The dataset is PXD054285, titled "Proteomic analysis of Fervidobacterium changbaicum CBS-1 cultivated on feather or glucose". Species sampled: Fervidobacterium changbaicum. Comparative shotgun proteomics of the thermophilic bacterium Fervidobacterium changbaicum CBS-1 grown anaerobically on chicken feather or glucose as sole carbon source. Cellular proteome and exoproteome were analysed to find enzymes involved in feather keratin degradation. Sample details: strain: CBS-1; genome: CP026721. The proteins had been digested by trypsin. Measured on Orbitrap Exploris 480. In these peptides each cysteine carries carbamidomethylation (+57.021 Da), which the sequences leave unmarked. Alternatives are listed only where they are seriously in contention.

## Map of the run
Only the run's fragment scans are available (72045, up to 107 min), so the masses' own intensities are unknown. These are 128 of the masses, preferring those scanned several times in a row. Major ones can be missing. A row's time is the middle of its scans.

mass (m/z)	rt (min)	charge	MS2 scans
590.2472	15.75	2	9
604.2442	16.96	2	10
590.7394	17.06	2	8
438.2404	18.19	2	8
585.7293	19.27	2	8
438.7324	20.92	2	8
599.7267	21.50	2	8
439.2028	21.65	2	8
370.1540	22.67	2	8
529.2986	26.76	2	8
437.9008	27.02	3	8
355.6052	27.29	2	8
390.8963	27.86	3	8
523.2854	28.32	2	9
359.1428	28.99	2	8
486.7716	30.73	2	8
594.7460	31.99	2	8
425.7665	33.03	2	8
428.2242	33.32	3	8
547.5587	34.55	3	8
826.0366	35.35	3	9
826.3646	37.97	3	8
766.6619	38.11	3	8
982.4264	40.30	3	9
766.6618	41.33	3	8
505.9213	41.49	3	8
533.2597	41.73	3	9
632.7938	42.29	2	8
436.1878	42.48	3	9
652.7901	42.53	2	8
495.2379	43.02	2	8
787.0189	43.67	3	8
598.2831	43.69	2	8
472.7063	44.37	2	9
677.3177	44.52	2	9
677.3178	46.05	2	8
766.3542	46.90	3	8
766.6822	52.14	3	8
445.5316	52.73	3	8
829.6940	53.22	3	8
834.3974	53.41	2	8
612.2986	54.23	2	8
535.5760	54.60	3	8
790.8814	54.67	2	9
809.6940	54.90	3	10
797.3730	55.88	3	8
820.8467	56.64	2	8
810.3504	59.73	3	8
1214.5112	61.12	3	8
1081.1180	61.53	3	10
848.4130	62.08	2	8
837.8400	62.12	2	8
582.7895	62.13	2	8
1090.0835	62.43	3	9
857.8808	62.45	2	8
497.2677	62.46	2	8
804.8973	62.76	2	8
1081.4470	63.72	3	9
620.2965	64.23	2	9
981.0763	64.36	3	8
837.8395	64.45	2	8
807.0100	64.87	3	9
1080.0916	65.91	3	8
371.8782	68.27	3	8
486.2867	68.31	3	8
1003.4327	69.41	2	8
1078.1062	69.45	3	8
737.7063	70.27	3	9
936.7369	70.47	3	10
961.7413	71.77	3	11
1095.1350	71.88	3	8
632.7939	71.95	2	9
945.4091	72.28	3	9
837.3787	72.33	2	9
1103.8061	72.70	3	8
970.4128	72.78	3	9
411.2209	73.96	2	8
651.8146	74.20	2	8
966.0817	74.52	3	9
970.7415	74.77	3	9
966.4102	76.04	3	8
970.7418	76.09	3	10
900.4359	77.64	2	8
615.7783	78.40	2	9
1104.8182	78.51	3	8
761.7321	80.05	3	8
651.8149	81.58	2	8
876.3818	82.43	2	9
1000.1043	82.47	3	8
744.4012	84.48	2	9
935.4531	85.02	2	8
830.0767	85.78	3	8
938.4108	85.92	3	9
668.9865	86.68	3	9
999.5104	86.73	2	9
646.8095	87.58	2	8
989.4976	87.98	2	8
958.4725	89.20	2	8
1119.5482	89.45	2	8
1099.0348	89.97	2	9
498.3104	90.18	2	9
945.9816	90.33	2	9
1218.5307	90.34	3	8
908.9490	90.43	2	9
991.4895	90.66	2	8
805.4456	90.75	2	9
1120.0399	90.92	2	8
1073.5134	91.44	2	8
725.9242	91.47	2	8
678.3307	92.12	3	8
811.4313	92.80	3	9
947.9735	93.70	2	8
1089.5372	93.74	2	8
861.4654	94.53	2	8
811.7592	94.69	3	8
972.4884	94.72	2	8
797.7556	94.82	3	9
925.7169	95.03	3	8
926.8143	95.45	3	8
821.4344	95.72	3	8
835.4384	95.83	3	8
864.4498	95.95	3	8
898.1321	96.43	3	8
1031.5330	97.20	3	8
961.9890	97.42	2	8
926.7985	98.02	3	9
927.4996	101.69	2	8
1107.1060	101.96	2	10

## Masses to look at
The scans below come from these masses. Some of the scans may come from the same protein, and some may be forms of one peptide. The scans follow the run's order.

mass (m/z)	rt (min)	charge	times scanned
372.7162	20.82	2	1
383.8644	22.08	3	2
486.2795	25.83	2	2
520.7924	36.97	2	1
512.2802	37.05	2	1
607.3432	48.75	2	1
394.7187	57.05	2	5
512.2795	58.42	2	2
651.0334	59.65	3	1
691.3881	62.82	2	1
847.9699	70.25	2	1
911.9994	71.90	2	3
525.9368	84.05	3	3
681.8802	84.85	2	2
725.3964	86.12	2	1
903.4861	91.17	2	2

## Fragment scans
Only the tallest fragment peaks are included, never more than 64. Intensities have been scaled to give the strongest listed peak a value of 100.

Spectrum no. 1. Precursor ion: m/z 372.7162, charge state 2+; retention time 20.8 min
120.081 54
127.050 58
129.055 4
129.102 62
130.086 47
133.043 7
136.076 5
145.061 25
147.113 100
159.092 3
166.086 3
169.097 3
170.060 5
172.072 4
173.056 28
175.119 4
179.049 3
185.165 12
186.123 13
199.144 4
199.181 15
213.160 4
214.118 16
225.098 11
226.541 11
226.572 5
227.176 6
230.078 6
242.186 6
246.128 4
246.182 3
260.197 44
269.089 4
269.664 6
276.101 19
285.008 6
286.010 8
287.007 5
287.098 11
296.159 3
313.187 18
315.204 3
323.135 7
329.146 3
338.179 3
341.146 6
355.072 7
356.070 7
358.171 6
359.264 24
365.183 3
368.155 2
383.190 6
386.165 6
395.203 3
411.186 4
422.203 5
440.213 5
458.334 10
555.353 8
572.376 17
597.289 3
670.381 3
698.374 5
Interpreted peaks: y1 (147.113), y1-H2O (129.102), y1-NH3 (130.086), y2 (260.197), b2 (173.056), a2 (145.061), y3 (359.264), internal NVV (313.187), y5 (572.376), internal NV (214.118), internal NV-CO (186.123), internal VI-CO (185.165), b3 (287.098), y4 (458.334), y5-NH3 (555.353), b4 (386.165), internal DN (230.078), a4 (358.171), y2-H2O (242.186), internal VV (199.144), internal VI (213.160), b3-H2O (269.089), y6-NH3 (670.381), internal DNV (329.146), b4-H2O (368.155)
Sequences that fit: {"GDNVVIK": "98%"}

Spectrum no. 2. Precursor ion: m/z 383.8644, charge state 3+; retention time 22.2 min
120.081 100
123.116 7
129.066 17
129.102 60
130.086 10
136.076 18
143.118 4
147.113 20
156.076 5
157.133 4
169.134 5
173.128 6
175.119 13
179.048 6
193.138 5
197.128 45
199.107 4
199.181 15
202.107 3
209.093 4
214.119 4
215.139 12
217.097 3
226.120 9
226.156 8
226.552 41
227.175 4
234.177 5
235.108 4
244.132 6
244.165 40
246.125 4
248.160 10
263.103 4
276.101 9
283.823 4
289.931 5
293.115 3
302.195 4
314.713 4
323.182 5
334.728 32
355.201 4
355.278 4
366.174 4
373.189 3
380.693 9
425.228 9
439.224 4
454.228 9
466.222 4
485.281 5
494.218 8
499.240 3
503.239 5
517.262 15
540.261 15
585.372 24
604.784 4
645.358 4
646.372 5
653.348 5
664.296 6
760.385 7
Interpreted peaks: immonium F (120.081), y1-H2O (129.102), y2 (244.165), y1 (147.113), y5 (517.262), a2 (215.139), y1-NH3 (130.086), y7++ (380.693), y8++ (454.228), y2-H2O (226.156), y7 (760.385), y6++ (323.182), y3-H2O (355.201), y6 (645.358)
Sequences that fit: {"EIFDKSGEPK": "99%"}

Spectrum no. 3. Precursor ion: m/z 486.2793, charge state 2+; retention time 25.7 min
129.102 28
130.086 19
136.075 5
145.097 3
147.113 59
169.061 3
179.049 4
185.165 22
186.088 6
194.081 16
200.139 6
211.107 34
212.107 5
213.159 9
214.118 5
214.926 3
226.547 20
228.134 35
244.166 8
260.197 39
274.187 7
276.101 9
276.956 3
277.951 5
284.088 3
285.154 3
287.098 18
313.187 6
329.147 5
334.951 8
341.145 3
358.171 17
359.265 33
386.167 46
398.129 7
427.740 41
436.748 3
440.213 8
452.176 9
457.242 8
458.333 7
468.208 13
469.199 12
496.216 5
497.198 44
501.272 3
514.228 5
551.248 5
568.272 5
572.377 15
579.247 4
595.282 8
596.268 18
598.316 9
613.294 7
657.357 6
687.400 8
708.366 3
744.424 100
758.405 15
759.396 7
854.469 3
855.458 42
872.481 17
Compared with scan 1, the neutral mass is about 227.13 Da heavier. Recurring here: that scan's y1, y2, y3, y4 and y5. Moved by the same mass: scan 1's b3 to 514.228 (b5 here), b4 to 613.294 (b6 here).
Interpreted peaks: y7 (744.424), y1 (147.113), internal GDNV (386.167), b5-NH3 (497.198), y8-NH3 (855.458), y8-H2O++ (427.740), y2 (260.197), b2 (228.134), b2-NH3 (211.107), y3 (359.265), y1-H2O (129.102), internal VI-CO (185.165), y1-NH3 (130.086), internal GDN (287.098), b6-NH3 (596.268), y8 (872.481), y5 (572.377), internal VI (213.159), y6 (687.400), b6-H2O (595.282), y4 (458.333), b6 (613.294), a2 (200.139), internal NVV (313.187), internal QG (186.088), b5-H2O (496.216), internal NV (214.118), internal DNV (329.147), b5 (514.228), y8++ (436.748), y8-H2O (854.469), b3 (285.154)
Sequences that fit: {"VQGDNVVIK": "99%"}

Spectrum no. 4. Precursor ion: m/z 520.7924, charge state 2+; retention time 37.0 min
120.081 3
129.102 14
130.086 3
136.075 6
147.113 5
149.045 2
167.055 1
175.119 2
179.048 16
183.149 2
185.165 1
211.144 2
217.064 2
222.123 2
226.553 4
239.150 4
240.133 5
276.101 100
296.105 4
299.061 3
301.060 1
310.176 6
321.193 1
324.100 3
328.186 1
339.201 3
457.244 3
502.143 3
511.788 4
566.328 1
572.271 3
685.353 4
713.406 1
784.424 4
Interpreted peaks: y1-H2O (129.102), y2 (310.176), immonium Y (136.075), y1 (147.113), b2-NH3 (240.133), y6 (784.424), y5 (685.353), precursor-H2O++ (511.788), b2-H2O (239.150), y4 (572.271), y1-NH3 (130.086), y3 (457.244), b3-NH3 (339.201), immonium F (120.081), b5-H2O (566.328), internal VID (328.186)
Sequences that fit: {"QKVIDFYK": "99%"}

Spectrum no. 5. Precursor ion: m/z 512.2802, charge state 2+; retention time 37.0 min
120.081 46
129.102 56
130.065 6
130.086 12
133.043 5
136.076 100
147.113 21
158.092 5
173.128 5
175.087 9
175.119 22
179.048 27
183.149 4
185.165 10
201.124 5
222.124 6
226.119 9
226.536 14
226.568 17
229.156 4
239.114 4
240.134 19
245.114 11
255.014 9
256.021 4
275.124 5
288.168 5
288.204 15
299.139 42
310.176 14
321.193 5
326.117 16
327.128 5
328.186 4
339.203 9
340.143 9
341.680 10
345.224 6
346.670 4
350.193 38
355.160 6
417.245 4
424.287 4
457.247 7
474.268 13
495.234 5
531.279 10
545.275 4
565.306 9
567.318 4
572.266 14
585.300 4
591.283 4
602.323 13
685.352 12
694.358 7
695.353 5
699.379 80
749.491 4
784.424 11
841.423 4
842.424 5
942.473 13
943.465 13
Compared with scan 4, the neutral mass is about 17.02 Da lighter. Shared peaks include scan 4's y1, y2, y3, y4, y5 and y6.
Interpreted peaks: immonium Y (136.076), y1-H2O (129.102), immonium F (120.081), y1 (147.113), b2 (240.134), y2 (310.176), y4 (572.266), y1-NH3 (130.086), y5 (685.352), y6 (784.424), b3 (339.203), y3 (457.247), b2-H2O (222.124), b3-H2O (321.193), internal VID (328.186), b5 (567.318)
Sequences that fit: {"(pyro)-QKVIDFYK": "99%"}

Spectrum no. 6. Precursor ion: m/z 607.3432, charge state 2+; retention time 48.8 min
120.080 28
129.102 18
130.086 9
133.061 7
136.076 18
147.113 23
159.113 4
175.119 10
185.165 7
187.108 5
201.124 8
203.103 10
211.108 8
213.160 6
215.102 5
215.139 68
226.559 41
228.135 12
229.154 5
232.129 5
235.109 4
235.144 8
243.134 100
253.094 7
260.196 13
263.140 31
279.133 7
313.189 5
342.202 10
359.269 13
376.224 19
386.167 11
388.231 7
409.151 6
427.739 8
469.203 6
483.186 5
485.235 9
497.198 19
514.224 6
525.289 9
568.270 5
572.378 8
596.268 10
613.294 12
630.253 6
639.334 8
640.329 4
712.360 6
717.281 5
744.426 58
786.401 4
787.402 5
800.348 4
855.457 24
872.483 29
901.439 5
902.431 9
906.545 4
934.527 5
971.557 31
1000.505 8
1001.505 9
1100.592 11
Against scan 3, this peptide measures about 242.13 Da heavier. Shared peaks include that scan's y1, y2, y3, y5, y7 and y8.
Interpreted peaks: b2 (243.134), a2 (215.139), y7 (744.426), y9 (971.557), y8 (872.483), y8-NH3 (855.457), y1 (147.113), y1-H2O (129.102), y3 (359.269), y2 (260.196), internal VQ (228.135), y10 (1100.592), internal GDNV (386.167), b3 (342.202), y1-NH3 (130.086), y8-H2O++ (427.739), y5 (572.378), internal VI-CO (185.165), internal VI (213.160), internal NVV (313.189)
Sequences that fit: {"IEVQGDNVVIK": "99%"}

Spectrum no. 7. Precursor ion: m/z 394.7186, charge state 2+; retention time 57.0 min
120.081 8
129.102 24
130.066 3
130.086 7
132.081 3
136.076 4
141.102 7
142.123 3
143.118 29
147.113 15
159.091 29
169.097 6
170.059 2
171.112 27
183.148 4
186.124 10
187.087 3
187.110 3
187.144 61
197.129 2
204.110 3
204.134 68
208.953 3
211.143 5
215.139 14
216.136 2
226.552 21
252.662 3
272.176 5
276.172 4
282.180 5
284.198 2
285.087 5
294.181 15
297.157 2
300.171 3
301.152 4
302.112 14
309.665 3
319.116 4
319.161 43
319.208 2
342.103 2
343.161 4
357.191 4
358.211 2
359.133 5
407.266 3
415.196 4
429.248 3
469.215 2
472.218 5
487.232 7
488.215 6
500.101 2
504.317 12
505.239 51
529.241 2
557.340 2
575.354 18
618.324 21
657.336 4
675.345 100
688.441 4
Interpreted peaks: y6 (675.345), y2 (204.134), y4 (505.239), y3 (319.161), a2 (143.118), immonium W (159.091), b2 (171.112), y1-H2O (129.102), y5 (618.324), y1 (147.113), internal WD (302.112), y2-H2O (186.124), y4-H2O (487.232), y1-NH3 (130.086), y4-NH3 (488.215), internal GLWD (472.218), internal LW-CO (272.176), internal WDG (359.133), y6-H2O (657.336), internal LWD (415.196), internal GLW (357.191), y3-H2O (301.152), y5++ (309.665), internal LW (300.171), y2-NH3 (187.110), b3 (284.198)
Sequences that fit: {"LGLWDGK": "99%"}

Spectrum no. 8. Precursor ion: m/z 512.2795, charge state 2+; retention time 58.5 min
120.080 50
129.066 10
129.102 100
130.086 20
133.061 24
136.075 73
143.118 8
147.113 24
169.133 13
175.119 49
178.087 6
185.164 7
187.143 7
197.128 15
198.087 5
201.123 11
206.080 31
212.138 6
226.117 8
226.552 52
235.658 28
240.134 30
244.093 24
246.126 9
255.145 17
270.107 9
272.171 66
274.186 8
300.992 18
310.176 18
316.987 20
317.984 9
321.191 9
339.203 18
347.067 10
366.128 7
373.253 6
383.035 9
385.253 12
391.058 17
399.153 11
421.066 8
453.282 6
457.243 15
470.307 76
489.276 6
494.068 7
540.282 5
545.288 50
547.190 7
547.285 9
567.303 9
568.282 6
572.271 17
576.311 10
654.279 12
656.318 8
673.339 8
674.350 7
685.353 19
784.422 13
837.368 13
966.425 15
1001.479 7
The same precursor as scan 5, but 21 min later. Recurring here: scan 5's b2, b3, y1, y2, y3, y4, y5 and y6.
Interpreted peaks: y1-H2O (129.102), immonium Y (136.075), immonium F (120.080), b2 (240.134), y1 (147.113), y1-NH3 (130.086), y5 (685.353), b3 (339.203), y2 (310.176), y4 (572.271), y3 (457.243), y6 (784.422), b3-H2O (321.191), a2 (212.138)
Sequences that fit: {"(pyro)-QKVIDFYK": "99%"}

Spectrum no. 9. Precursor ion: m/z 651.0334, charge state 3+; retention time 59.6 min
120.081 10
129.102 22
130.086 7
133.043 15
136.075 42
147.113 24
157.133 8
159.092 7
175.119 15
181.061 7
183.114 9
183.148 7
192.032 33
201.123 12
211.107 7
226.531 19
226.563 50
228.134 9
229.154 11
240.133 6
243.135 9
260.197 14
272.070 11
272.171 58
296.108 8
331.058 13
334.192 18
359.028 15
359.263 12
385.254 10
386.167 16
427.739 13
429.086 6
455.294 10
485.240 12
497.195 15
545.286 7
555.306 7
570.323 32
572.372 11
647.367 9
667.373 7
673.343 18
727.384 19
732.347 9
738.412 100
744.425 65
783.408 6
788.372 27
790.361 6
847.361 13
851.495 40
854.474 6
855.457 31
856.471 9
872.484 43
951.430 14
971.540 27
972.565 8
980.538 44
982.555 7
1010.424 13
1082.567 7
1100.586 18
Against scan 6, this peptide measures about 737.41 Da heavier. Shared peaks include that scan's y1, y2, y3, y5, y7, y8, y9 and y10. Moved by the same mass: that scan's b2 to 980.538 (b9 here).
Interpreted peaks: b7 (738.412), y7 (744.425), b9 (980.538), y8 (872.484), b8 (851.495), b5 (570.323), y8-NH3 (855.457), y9 (971.540), y1 (147.113), y1-H2O (129.102), y7-NH3 (727.384), b6++ (334.192), y10 (1100.586), internal GDNV (386.167), y2 (260.197), y8-H2O++ (427.739), y3 (359.263), y5 (572.372), b2-H2O++ (120.081), b4 (455.294), internal QV (228.134), internal IE (243.135), y1-NH3 (130.086), y10-H2O (1082.567), b6 (667.373), y8-H2O (854.474), b2-NH3 (240.133)
Sequences that fit: {"KQVVDPAIEVQGDNVVIK": "99%"}

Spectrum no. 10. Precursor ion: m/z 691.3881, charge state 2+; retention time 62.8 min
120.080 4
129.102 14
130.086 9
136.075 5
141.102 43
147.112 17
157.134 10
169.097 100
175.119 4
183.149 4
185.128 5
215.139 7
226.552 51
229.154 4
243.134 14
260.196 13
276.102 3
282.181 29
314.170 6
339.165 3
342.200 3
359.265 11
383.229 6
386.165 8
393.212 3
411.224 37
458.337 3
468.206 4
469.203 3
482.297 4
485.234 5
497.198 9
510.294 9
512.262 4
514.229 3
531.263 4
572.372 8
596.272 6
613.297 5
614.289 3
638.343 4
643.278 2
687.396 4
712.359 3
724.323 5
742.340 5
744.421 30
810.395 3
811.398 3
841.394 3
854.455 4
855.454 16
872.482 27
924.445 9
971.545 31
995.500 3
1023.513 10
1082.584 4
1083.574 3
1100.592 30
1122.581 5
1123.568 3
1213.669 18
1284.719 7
Against scan 6, this peptide measures about 168.09 Da heavier. The peaks in common include that scan's y1, y2, y3, y5, y7, y8, y9 and y10. Shifted by that mass: scan 6's b2 to 411.224 (b4 here), b3 to 510.294 (b5 here).
Interpreted peaks: b2 (169.097), a2 (141.102), b4 (411.224), y9 (971.545), y10 (1100.592), y7 (744.421), b3 (282.181), y8 (872.482), y11 (1213.669), y1 (147.112), y8-NH3 (855.454), internal IE (243.134), y1-H2O (129.102), y2 (260.196), y3 (359.265), internal AI-CO (157.134), b10 (1023.513), y1-NH3 (130.086), b5 (510.294), b9 (924.445), internal GDNV (386.165), y5 (572.372), y12 (1284.719), internal IE-CO (215.139), a4 (383.229), internal AIE (314.170), b11 (1122.581), internal AI (185.128), a5 (482.297), b6 (638.343), y6 (687.396), y10-H2O (1082.584), y4 (458.337), y10-NH3 (1083.574), b4-H2O (393.212), b8 (810.395), internal IEV (342.200)
Sequences that fit: {"PAIEVQGDNVVIK": "99%"}

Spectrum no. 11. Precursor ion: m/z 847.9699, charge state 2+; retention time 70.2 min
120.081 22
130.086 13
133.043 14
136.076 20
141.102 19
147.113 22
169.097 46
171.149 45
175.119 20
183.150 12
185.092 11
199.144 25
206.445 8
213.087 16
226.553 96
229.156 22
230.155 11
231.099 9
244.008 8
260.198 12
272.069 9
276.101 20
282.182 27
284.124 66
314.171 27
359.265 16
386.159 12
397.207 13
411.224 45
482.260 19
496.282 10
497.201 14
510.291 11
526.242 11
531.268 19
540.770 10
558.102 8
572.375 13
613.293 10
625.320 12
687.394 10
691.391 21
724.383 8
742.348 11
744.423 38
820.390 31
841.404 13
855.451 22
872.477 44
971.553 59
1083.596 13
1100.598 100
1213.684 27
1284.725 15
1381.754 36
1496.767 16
Relative to scan 9, the neutral mass is about 256.15 Da lighter. Recurring here: scan 9's y1, y2, y3, y5, y7, y8, y9 and y10. Shifted by that mass: that scan's b4 to 199.144 (b2 here), b5 to 314.171 (b3 here), b6 to 411.224 (b4 here), b7 to 482.260 (b5 here), b9 to 724.383 (b7 here).
Interpreted peaks: y10 (1100.598), internal DPA (284.124), y9 (971.553), internal PA (169.097), a2 (171.149), b4 (411.224), y8 (872.477), y7 (744.423), y13 (1381.754), b3 (314.171), y11 (1213.684), internal PAI (282.182), b2 (199.144), y1 (147.113), y8-NH3 (855.451), y13++ (691.391), b5 (482.260), internal PA-CO (141.102), internal DP (213.087), y14 (1496.767), y3 (359.265), y12 (1284.725), y1-NH3 (130.086), internal DPAI (397.207), y5 (572.375), y2 (260.198), internal DP-CO (185.092), internal PAIEV (510.291), y6 (687.394), b7 (724.383)
Sequences that fit: {"VVDPAIEVQGDNVVIK": "99%"}

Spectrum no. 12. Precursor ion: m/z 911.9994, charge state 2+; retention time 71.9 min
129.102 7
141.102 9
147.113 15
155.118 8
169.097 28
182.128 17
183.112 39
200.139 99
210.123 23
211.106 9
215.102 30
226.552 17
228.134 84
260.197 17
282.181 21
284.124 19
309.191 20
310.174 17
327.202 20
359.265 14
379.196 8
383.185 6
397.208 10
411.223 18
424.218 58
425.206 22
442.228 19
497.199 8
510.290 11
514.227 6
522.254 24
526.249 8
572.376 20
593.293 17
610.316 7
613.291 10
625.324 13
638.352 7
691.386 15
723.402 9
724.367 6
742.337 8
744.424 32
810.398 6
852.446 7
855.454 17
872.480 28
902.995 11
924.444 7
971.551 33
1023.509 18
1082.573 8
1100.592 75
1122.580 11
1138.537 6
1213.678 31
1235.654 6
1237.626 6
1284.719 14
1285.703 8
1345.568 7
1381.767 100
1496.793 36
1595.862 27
Against scan 11, the neutral mass is about 128.06 Da heavier. Recurring here: scan 11's y8, y9, y10, y11, y12, y13, y13++ and y14. Shifted by that mass: that scan's b2 to 327.202 (b3 here), b3 to 442.228 (b4 here), b5 to 610.316 (b6 here), b7 to 852.446 (b8 here).
Interpreted peaks: y13 (1381.767), a2 (200.139), b2 (228.134), y10 (1100.592), b4-H2O (424.218), y14 (1496.793), y9 (971.551), y7 (744.424), y11 (1213.678), internal VD (215.102), y8 (872.480), internal PA (169.097), y15 (1595.862), b5-NH3 (522.254), b2-H2O (210.123), b4-NH3 (425.206), internal PAI (282.181), y5 (572.376), b3 (327.202), b3-H2O (309.191), internal DPA (284.124), b4 (442.228), internal VVDP (411.223), y2 (260.197), y8-NH3 (855.454), b6-NH3 (593.293), b3-NH3 (310.174), y1 (147.113), y13++ (691.386), y12 (1284.719), y3 (359.265), internal PAIEV (510.290), precursor-H2O++ (902.995), internal DPAI (397.208), b2-NH3 (211.106), b7 (723.402), internal PA-CO (141.102), y10-H2O (1082.573), b6 (610.316), internal PAIEVQ (638.352), b8 (852.446), y1-H2O (129.102)
Sequences that fit: {"QVVDPAIEVQGDNVVIK": "99%"}

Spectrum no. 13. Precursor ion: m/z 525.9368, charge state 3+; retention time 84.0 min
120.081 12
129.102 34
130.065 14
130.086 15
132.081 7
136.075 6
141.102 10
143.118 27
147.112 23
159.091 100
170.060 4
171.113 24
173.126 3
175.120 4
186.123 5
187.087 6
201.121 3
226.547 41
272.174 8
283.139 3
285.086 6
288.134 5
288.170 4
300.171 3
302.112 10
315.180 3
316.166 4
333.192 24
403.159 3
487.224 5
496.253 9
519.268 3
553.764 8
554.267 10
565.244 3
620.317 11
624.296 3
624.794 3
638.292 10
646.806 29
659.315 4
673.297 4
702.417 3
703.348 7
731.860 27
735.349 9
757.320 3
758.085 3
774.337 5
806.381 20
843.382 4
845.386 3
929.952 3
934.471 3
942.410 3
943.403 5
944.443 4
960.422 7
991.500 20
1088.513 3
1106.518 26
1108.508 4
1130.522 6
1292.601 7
Against scan 7, this peptide measures about 787.37 Da heavier. Recurring here: scan 7's b2 and y1. Shifted by that mass, divided by the ion's charge: that scan's y2 to 991.500 (y8 here), y3 to 1106.518 (y9 here), y4 to 1292.601 (y10 here), y5++ to 703.348 (y11++ here).
Interpreted peaks: immonium W (159.091), y1-H2O (129.102), y10++ (646.806), a2 (143.118), y12++ (731.860), y9 (1106.518), b2 (171.113), y2 (333.192), y1 (147.112), y6 (806.381), y8 (991.500), y1-NH3 (130.086), y4 (620.317), y10-NH3++ (638.292), internal WD (302.112), y9++ 13C (554.267), y8++ (496.253), y5 (735.349), y9++ (553.764), internal LW-CO (272.174), y10 (1292.601), y11++ (703.348), internal GK (186.123), internal TW (288.134), y2-NH3 (316.166), y3 (519.268), internal LW (300.171), y7 (934.471), y9-H2O (1088.513), internal DTW (403.159), y2-H2O (315.180)
Sequences that fit: {"LGLWDGKADTWWK": "99%"}

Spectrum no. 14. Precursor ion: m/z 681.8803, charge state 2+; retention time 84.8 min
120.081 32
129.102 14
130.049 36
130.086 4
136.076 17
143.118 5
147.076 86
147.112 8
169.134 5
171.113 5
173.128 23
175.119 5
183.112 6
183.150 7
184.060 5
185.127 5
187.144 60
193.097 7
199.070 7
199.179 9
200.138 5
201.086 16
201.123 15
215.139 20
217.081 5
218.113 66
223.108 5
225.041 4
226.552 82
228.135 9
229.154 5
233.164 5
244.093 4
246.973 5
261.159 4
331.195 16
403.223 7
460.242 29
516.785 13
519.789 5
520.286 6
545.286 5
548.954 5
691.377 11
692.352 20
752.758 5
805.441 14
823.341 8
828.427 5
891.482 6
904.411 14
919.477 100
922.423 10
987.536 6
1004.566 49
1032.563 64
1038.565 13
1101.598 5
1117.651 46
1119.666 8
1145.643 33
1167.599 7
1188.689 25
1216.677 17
Interpreted peaks: b8 (919.477), y1 (147.076), y2 (218.113), b9 (1032.563), a9 (1004.566), a10 (1117.651), y1-NH3 (130.049), b10 (1145.643), immonium F (120.081), b8++ (460.242), a11 (1188.689), b6 (692.352), immonium Y (136.076), b11 (1216.677), y2-NH3 (201.086), y3 (331.195), b7 (805.441), b9++ (516.785), internal LN (228.135), b7++ (403.223), a8 (891.482), b5 (545.286), internal FL-CO (233.164), internal LN-CO (200.138), internal IA (185.127), internal FL (261.159)
Sequences that fit: {"RPYGAFLNIIAQ": "99%"}

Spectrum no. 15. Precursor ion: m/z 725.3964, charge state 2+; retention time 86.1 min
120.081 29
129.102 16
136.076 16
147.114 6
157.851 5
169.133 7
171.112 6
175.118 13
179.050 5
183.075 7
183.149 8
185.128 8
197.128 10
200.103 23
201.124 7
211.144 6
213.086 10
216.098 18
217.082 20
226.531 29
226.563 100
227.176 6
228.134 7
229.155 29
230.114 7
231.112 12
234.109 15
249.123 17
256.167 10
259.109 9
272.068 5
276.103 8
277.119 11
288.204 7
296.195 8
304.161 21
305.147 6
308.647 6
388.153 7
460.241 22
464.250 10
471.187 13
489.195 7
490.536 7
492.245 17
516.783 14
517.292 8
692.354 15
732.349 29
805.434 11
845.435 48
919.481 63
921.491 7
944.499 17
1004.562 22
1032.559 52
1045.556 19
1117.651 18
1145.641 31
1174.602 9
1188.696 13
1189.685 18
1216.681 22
Against scan 14, this peptide measures about 87.03 Da heavier. Recurring here: scan 14's b6, b7, b8, b8++, b9, b9++, b10 and b11. Shifted by that mass: that scan's y1 to 234.109 (y2 here), y2 to 305.147 (y3 here).
Interpreted peaks: b8 (919.481), b9 (1032.559), b10 (1145.641), immonium F (120.081), b11 (1216.681), b8++ (460.241), a9 (1004.562), y2-NH3 (217.082), a10 (1117.651), y2-H2O (216.098), immonium Y (136.076), y2 (234.109), b6 (692.354), b9++ (516.783), b7 (805.434), y3 (305.147)
Sequences that fit: {"RPYGAFLNIIAQS": "99%"}

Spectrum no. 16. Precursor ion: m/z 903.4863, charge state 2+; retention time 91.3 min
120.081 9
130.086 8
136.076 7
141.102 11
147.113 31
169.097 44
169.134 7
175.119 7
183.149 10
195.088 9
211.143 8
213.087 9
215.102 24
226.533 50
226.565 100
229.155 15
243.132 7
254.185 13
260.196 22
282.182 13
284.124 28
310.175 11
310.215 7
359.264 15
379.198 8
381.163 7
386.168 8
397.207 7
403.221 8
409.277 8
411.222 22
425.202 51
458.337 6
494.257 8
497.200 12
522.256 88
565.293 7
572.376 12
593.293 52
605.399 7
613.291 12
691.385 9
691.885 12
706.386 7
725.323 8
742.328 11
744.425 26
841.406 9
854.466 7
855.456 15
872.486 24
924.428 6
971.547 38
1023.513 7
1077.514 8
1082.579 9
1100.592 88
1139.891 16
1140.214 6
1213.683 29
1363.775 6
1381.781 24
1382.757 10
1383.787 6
Compared with scan 12, this peptide measures about 17.03 Da lighter. The peaks in common include that scan's y5, y7, y8, y9, y10, y11, y13 and y13++. Shifted by that mass: scan 12's b3 to 310.175, b4 to 425.202, b6 to 593.293, b7 to 706.386.
Interpreted peaks: y10 (1100.592), b5 (522.256), b6 (593.293), b4 (425.202), internal PA (169.097), y9 (971.547), y1 (147.113), y11 (1213.683), internal DPA (284.124), y7 (744.425), internal VD (215.102), y8 (872.486), y13 (1381.781), internal VVDP (411.222), y2 (260.196), y3 (359.264), y8-NH3 (855.456), a3 (282.182), y13++ 13C (691.885), y5 (572.376), b3 (310.175), internal PA-CO (141.102), y10-H2O (1082.579), internal DP (213.087), y13++ (691.385), internal GDNV (386.168), y1-NH3 (130.086), y8-H2O (854.466), internal IE (243.132), a4 (397.207), b7 (706.386), y13-H2O (1363.775), y4 (458.337)
Sequences that fit: {"(pyro)-QVVDPAIEVQGDNVVIK": "99%"}

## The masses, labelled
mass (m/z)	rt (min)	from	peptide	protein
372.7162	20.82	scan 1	GDNVVIK	ABC transporter substrate-binding protein (A0ABX5QTY2)
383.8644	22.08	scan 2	EIFDKSGEPK	ABC transporter substrate-binding protein (A0ABX5QTY2)
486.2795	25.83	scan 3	VQGDNVVIK	ABC transporter substrate-binding protein (A0ABX5QTY2)
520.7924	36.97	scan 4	QKVIDFYK	ABC transporter substrate-binding protein (A0ABX5QTY2)
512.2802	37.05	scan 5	(pyro)-QKVIDFYK	ABC transporter substrate-binding protein (A0ABX5QTY2)
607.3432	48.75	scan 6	IEVQGDNVVIK	ABC transporter substrate-binding protein (A0ABX5QTY2)
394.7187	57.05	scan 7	LGLWDGK	ABC transporter substrate-binding protein (A0ABX5QTY2)
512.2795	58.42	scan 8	(pyro)-QKVIDFYK	ABC transporter substrate-binding protein (A0ABX5QTY2)
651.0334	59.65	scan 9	KQVVDPAIEVQGDNVVIK	ABC transporter substrate-binding protein (A0ABX5QTY2)
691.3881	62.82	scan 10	PAIEVQGDNVVIK	ABC transporter substrate-binding protein (A0ABX5QTY2)
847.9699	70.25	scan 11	VVDPAIEVQGDNVVIK	ABC transporter substrate-binding protein (A0ABX5QTY2)
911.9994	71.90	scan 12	QVVDPAIEVQGDNVVIK	ABC transporter substrate-binding protein (A0ABX5QTY2)
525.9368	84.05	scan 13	LGLWDGKADTWWK	ABC transporter substrate-binding protein (A0ABX5QTY2)
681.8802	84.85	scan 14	RPYGAFLNIIAQ	ABC transporter substrate-binding protein (A0ABX5QTY2)
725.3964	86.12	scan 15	RPYGAFLNIIAQS	ABC transporter substrate-binding protein (A0ABX5QTY2)
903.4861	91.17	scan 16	(pyro)-QVVDPAIEVQGDNVVIK	ABC transporter substrate-binding protein (A0ABX5QTY2)

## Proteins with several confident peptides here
- Scans 1, 2, 3, 4, 5, 6, 7, 8, 9, 10, 11, 12, 13, 14, 15 and 16: 13 peptides of ABC transporter substrate-binding protein (CBS1_09695, A0ABX5QTY2). These scans cover residues 157-166, 171-195, 198-210 and 225-237 of its 616 residues.